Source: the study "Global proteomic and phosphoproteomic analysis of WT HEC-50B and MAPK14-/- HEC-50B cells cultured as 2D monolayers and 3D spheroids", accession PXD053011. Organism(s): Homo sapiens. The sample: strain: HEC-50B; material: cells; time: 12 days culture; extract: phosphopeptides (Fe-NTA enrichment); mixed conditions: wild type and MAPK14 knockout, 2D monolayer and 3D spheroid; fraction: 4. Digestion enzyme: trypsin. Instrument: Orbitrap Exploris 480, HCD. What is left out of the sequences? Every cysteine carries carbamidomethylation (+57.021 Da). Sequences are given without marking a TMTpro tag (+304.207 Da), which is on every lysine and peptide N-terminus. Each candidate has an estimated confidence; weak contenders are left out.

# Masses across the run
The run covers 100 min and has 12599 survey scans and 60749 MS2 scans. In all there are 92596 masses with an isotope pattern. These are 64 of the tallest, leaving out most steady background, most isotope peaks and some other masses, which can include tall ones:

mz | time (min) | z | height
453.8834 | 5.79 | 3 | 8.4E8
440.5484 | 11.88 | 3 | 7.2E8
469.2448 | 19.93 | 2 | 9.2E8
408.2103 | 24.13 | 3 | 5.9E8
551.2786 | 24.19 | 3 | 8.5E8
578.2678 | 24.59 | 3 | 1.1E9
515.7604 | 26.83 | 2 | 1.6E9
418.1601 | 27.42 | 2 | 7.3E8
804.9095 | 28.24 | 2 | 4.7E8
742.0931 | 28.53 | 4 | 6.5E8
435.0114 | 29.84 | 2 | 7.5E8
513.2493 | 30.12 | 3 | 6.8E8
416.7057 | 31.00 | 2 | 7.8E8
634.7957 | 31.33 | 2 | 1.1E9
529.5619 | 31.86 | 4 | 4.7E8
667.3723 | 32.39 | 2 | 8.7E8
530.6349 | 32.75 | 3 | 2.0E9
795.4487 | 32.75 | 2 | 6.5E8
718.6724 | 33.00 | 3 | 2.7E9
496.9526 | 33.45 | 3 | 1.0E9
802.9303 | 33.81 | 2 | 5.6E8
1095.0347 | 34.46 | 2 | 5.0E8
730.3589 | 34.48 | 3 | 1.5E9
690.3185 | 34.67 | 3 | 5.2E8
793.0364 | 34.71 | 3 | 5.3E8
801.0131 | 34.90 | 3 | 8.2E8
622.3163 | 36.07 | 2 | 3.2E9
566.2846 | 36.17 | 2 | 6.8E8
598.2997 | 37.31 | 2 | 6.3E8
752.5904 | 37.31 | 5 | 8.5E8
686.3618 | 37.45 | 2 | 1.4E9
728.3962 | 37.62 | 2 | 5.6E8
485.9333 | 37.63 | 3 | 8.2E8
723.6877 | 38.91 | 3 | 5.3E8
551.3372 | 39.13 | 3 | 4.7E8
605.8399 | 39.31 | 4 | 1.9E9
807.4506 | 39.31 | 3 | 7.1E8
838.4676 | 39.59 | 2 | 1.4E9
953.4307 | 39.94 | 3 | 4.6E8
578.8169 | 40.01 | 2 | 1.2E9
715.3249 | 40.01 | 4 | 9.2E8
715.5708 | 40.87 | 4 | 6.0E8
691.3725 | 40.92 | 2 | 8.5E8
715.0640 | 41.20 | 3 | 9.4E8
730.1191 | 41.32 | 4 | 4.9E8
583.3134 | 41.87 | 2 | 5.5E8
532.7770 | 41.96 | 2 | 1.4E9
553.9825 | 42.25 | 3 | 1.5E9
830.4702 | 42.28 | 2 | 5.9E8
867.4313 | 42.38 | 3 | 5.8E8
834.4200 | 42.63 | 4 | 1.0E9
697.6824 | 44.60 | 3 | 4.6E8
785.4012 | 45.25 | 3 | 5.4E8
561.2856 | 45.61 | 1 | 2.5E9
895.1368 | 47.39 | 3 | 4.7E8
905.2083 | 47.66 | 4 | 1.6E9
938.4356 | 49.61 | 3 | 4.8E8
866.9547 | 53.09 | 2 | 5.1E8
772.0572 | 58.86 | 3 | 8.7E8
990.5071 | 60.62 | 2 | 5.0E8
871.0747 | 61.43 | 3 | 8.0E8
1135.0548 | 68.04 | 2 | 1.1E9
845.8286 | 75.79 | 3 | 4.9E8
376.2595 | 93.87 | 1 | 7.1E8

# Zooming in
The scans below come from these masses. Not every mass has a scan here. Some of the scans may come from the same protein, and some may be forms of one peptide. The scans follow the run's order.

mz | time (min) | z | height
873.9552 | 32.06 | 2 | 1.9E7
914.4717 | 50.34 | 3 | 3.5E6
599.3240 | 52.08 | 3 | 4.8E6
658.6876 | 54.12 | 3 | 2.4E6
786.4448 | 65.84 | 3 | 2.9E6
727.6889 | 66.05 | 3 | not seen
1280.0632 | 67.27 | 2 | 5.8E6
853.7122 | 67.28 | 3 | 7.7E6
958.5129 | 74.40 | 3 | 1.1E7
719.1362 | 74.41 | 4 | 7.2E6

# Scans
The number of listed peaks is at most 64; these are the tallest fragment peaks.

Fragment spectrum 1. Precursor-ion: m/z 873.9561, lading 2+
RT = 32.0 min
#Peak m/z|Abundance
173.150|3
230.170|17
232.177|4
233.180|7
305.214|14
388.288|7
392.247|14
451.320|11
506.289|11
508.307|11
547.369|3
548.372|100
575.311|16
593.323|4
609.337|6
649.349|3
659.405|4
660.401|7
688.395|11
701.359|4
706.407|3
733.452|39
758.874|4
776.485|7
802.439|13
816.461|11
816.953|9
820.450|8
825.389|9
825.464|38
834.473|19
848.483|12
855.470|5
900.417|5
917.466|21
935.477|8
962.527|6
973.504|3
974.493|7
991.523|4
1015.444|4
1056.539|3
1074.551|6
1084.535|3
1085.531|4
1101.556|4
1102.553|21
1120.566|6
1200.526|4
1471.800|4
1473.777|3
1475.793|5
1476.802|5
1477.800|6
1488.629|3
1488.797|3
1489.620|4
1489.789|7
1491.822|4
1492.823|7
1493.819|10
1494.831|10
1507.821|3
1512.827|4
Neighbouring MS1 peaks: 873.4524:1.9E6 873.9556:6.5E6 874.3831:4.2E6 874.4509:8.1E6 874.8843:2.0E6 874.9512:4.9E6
Likeliest peptide: SNS(+79.97)LNNGQPK, probability 99%
Annotation: 305.214 = whole tag, 392.247 = b1, 451.320 = y1, 506.289 = b2, 548.372 = y2, 575.311 = b3-H3PO4, 659.405 = y3-NH3, 688.395 = b4-H3PO4, 733.452 = y4, 802.439 = b5-H3PO4, 900.417 = b5, 973.504 = b7-H3PO4, 1101.556 = b8-H3PO4

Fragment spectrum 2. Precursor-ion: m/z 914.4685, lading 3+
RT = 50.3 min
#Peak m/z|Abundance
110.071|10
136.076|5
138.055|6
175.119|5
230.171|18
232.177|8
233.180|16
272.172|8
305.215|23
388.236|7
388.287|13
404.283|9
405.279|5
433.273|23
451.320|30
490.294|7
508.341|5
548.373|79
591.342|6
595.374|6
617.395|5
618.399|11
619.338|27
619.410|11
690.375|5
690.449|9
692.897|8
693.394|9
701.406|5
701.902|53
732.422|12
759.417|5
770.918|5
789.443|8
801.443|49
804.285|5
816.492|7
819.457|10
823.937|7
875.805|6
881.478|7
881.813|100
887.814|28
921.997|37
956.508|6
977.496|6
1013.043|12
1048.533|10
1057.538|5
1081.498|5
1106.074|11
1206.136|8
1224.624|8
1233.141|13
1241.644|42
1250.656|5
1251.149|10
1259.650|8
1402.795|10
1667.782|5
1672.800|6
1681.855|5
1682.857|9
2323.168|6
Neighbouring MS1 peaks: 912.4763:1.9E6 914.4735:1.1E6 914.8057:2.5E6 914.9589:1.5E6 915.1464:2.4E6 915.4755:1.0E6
Likeliest peptide: QGELS(+79.97)PVEDQREGLEAAPK, probability 99%
Annotation: 305.215 = whole tag, 405.279 = a1, 433.273 = b1, 451.320 = y1, 490.294 = b2, 548.373 = y2, 591.342 = a3, 619.338 = b3, 619.410 = y3, 690.449 = y4, 692.897 = y10-H2O 2+, 693.394 = y10-NH3 2+, 701.902 = y10 2+, 732.422 = b4, 759.417 = y11 2+, 801.443 = b5-H3PO4, 823.937 = y12 2+, 881.813 = precursor-H3PO4 3+, 921.997 = y14 2+, 956.508 = y15-H3PO4 2+, 977.496 = b15-H3PO4 2+, 1013.043 = y16-H3PO4 2+, 1048.533 = b17-H3PO4 2+, 1106.074 = y18-H3PO4 2+, 1241.644 = b9-H3PO4, 1402.795 = y10

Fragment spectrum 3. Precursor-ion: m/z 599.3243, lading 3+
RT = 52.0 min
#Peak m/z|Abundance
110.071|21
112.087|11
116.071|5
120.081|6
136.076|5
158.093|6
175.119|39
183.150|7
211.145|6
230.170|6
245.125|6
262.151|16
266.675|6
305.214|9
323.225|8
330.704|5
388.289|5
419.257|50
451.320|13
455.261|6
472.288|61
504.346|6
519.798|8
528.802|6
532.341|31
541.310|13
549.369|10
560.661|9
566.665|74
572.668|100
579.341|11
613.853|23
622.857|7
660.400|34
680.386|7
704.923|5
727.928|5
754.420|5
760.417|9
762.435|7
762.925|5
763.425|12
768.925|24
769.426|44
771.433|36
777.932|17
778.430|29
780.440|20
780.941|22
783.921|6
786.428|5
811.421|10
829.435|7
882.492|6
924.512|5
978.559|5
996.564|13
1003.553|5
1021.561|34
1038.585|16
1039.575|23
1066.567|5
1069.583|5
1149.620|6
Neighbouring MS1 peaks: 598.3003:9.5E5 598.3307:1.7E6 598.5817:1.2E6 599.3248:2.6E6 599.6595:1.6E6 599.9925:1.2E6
Likeliest peptide: NLQPLMRS(+79.97)PISR, probability 99%
Annotation: 112.087 = Imm-R-NH3, 158.093 = y1-NH3, 175.119 = y1, 183.150 = int(PL-CO), 211.145 = int(PL), 245.125 = y2-NH3, 262.151 = y2, 305.214 = whole tag, 419.257 = b1, 455.261 = y4-NH3, 472.288 = y4, 504.346 = a2, 519.798 = y9-H3PO4 2+, 532.341 = b2, 541.310 = y5-H3PO4, 566.665 = precursor-H3PO4 3+, 579.341 = b7 2+, 613.853 = b8-H3PO4 2+, 660.400 = b3, 762.435 = b11-H3PO4 2+, 811.421 = b11 2+, 1038.585 = y9-H3PO4

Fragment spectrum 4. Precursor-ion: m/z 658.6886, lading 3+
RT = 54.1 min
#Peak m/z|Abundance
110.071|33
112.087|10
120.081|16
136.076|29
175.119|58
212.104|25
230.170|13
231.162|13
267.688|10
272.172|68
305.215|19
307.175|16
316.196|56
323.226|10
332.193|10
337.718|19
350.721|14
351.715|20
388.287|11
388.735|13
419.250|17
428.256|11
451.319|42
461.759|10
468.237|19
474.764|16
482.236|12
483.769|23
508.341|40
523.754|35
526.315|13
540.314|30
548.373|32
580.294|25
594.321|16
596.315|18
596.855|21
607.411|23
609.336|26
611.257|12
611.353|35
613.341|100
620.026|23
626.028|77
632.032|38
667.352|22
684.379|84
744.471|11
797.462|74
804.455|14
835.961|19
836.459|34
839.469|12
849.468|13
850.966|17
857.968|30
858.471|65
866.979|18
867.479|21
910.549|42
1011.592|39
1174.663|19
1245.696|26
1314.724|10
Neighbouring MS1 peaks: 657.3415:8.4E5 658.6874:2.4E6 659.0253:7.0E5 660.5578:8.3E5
Likeliest peptide: RTS(+79.97)AYTLIAPNINR, probability 90%; alternatively RT(+79.97)SAYTLIAPNINR, probability 5%
Annotation, taking the likeliest candidate: 112.087 = Imm-R-NH3, 136.076 = Imm-Y, 175.119 = y1, 212.104 = int(PN), 231.162 = b1 2+, 305.215 = whole tag, 307.175 = y5 2+, 316.196 = b3-H3PO4 2+, 351.715 = b4-H3PO4 2+, 482.236 = b5 2+, 483.769 = b6-H3PO4 2+, 523.754 = b6-H2O 2+, 540.314 = b7-H3PO4 2+, 580.294 = b7-H2O 2+, 596.315 = y5-NH3, 596.855 = b8-H3PO4 2+, 613.341 = y5, 626.028 = precursor-H3PO4 3+, 667.352 = y6-NH3, 684.379 = y6, 797.462 = y7, 910.549 = y8, 1011.592 = y9, 1174.663 = y10, 1245.696 = y11, 1314.724 = y12-H3PO4

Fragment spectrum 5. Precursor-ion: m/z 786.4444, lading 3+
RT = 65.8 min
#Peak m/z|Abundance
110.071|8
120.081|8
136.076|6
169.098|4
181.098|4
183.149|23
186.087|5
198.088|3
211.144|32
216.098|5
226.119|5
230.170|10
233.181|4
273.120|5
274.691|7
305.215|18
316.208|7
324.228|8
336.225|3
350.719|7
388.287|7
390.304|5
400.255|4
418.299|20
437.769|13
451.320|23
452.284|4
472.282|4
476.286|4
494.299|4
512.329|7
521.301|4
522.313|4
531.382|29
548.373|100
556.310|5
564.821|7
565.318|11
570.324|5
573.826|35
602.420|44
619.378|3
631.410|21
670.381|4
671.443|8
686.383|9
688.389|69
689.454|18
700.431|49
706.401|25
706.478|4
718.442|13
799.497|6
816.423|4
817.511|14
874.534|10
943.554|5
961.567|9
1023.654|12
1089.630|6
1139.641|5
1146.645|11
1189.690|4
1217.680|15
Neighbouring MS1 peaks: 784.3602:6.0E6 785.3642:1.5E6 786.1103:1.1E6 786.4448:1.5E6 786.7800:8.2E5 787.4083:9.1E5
Likeliest peptide: LLASQGSQGAPLLST(+79.97)PK picked at isotope +1, probability 98%
Annotation: 169.098 = int(AP), 183.149 = int(PL-CO), 186.087 = int(QG), 198.088 = int(SQ-H2O), 211.144 = int(PL), 216.098 = int(SQ), 226.119 = int(GAP), 273.120 = int(SQG), 274.691 = y2 2+, 305.215 = whole tag, 316.208 = y3-H3PO4 2+, 324.228 = int(PLL), 390.304 = a1, 418.299 = b1, 451.320 = y1, 531.382 = b2, 548.373 = y2, 570.324 = y7 2+, 602.420 = b3, 631.410 = y3-H3PO4, 671.443 = b4-H2O, 689.454 = b4, 718.442 = y4-H3PO4, 799.497 = b5-H2O, 816.423 = y4, 817.511 = b5, 874.534 = b6, 943.554 = b7-H2O, 961.567 = b7, 1089.630 = b8, 1139.641 = y7, 1146.645 = b9, 1189.690 = a10, 1217.680 = b10

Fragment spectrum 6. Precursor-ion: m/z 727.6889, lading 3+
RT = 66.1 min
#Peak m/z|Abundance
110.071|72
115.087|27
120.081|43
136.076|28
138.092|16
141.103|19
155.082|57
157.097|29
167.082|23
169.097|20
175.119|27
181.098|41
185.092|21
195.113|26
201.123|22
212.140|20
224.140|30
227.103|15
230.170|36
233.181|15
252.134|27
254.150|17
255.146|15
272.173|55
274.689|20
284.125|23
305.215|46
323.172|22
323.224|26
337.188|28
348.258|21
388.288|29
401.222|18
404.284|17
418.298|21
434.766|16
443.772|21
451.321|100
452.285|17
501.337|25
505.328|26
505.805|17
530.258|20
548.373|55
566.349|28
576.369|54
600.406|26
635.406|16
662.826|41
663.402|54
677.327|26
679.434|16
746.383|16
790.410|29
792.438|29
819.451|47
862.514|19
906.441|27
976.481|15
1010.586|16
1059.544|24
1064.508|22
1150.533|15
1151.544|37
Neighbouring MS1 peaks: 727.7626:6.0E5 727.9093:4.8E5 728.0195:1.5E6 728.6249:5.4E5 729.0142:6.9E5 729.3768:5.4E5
Likeliest peptide: LSASS(+79.97)SISSADLFEEPR picked at isotope +1, probability 60%; alternatively LSASSS(+79.97)ISSADLFEEPR picked at isotope +1, probability 35%
Annotation, taking the likeliest candidate: 120.081 = Imm-F, 175.119 = y1, 255.146 = y2-NH3, 272.173 = y2, 305.215 = whole tag, 418.298 = b1, 505.328 = b2, 530.258 = y4, 548.373 = a3, 576.369 = b3, 635.406 = a4, 663.402 = b4, 677.327 = y5, 790.410 = y6, 819.451 = b6-H3PO4, 976.481 = y8, 1150.533 = y10, 1151.544 = y10 isotope

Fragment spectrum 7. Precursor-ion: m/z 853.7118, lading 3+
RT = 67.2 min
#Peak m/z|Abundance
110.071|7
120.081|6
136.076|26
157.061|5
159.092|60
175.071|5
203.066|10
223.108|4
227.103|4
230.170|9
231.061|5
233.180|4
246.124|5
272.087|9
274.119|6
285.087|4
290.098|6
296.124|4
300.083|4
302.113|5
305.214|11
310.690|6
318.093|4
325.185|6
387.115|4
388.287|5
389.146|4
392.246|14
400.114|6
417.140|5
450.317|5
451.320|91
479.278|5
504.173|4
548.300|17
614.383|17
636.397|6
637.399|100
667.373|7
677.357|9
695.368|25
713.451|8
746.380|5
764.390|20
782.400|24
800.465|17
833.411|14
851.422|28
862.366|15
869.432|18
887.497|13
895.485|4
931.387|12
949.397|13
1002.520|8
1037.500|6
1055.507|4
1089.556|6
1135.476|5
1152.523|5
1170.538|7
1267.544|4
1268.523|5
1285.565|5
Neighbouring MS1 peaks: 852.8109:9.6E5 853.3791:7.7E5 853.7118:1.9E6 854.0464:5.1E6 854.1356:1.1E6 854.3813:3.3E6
Likeliest peptide: SSS(+79.97)FSSWDDSSDSYWK, probability 95%
Annotation: 120.081 = Imm-F, 136.076 = Imm-Y, 157.061 = int(SS-H2O), 159.092 = Imm-W, 175.071 = int(SS), 203.066 = int(DS), 231.061 = int(DD), 246.124 = int(SW-CO), 272.087 = int(DSS-H2O), 274.119 = int(SW), 290.098 = int(DSS), 300.083 = int(DDS-H2O), 302.113 = int(WD), 305.214 = whole tag, 310.690 = y2-NH3 2+, 318.093 = int(DDS), 389.146 = int(SWD), 392.246 = b1, 417.140 = int(WDD), 451.320 = y1, 479.278 = b2, 504.173 = int(SWDD), 548.300 = b3-H3PO4, 637.399 = y2, 695.368 = b4-H3PO4, 782.400 = b5-H3PO4, 800.465 = y3, 862.366 = b5-H2O, 869.432 = b6-H3PO4, 887.497 = y4, 949.397 = b6-H2O, 1002.520 = y5, 1055.507 = b7-H3PO4, 1089.556 = y6, 1135.476 = b7-H2O, 1170.538 = b8-H3PO4, 1268.523 = b8, 1285.565 = b9-H3PO4

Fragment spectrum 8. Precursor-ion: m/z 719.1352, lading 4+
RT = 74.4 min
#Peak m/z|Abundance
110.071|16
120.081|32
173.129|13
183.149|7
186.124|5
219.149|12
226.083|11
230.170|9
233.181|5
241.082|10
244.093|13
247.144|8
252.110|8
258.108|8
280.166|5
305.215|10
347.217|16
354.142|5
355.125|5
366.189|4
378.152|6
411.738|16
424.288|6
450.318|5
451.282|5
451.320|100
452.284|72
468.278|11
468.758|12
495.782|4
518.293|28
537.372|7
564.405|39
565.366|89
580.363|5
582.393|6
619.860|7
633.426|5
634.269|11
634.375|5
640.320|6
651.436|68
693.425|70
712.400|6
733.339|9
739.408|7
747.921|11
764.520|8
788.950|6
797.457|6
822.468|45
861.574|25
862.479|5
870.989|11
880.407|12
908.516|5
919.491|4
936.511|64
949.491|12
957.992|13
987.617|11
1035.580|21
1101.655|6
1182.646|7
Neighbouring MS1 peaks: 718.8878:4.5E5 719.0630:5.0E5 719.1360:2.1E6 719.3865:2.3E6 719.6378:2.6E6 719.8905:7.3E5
Likeliest peptide: FIQENVFVAANHNGS(+79.97)PLSIK, probability 99%
Annotation: 110.071 = Imm-H, 120.081 = Imm-F, 219.149 = int(VF-CO), 226.083 = int(EN-H2O), 244.093 = int(EN), 247.144 = int(VF), 252.110 = int(NH), 258.108 = int(QE), 305.215 = whole tag, 424.288 = a1, 451.320 = y1, 452.284 = b1, 537.372 = a2, 564.405 = y2, 565.366 = b2, 619.860 = y9-H3PO4 2+, 633.426 = y3-H2O, 651.436 = y3, 693.425 = b3, 712.400 = y11-H3PO4 2+, 747.921 = y12-H3PO4 2+, 764.520 = y4, 797.457 = y13-H3PO4 2+, 822.468 = b4, 861.574 = y5, 870.989 = y14-H3PO4 2+, 908.516 = a5, 919.491 = b5-NH3, 936.511 = b5, 957.992 = b15-H3PO4 2+, 987.617 = y7-H3PO4, 1035.580 = b6, 1101.655 = y8-H3PO4, 1182.646 = b7

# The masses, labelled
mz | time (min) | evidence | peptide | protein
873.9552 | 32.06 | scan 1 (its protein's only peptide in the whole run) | SNS(+79.97)LNNGQPK | KIF1B (rests on one peptide)
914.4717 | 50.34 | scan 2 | QGELS(+79.97)PVEDQREGLEAAPK | EPSTI1
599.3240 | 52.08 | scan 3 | NLQPLMRS(+79.97)PISR | RBBP6
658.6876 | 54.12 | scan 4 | RTS(+79.97)AYTLIAPNINR (site uncertain) | EPSTI1
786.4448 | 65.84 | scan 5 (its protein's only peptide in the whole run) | LLASQGSQGAPLLST(+79.97)PK picked at isotope +1 | KIF22 (rests on one peptide)
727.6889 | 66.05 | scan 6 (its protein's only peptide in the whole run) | LSASS(+79.97)SISSADLFEEPR picked at isotope +1 (site uncertain) | ARFGAP3 (rests on one peptide)
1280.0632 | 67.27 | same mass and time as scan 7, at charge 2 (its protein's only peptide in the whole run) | SSS(+79.97)FSSWDDSSDSYWK | ARFGAP3 (rests on one peptide)
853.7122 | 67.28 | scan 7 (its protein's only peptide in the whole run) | SSS(+79.97)FSSWDDSSDSYWK | ARFGAP3 (rests on one peptide)
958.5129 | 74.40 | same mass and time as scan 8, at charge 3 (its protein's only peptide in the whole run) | FIQENVFVAANHNGS(+79.97)PLSIK | UMPS (rests on one peptide)
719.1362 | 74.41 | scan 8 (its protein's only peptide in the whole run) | FIQENVFVAANHNGS(+79.97)PLSIK | UMPS (rests on one peptide)

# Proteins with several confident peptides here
- Scans 2 and 4: 2 peptides of Epithelial-stromal interaction protein 1 (EPSTI1, Q96J88). These scans cover residues 31-49 and 63-76 of its 318 residues.
- Scans 6 and 7: 2 peptides of ADP-ribosylation factor GTPase-activating protein 3 (ARFGAP3, Q9NP61). These scans cover residues 365-380 and 450-466 of its 516 residues.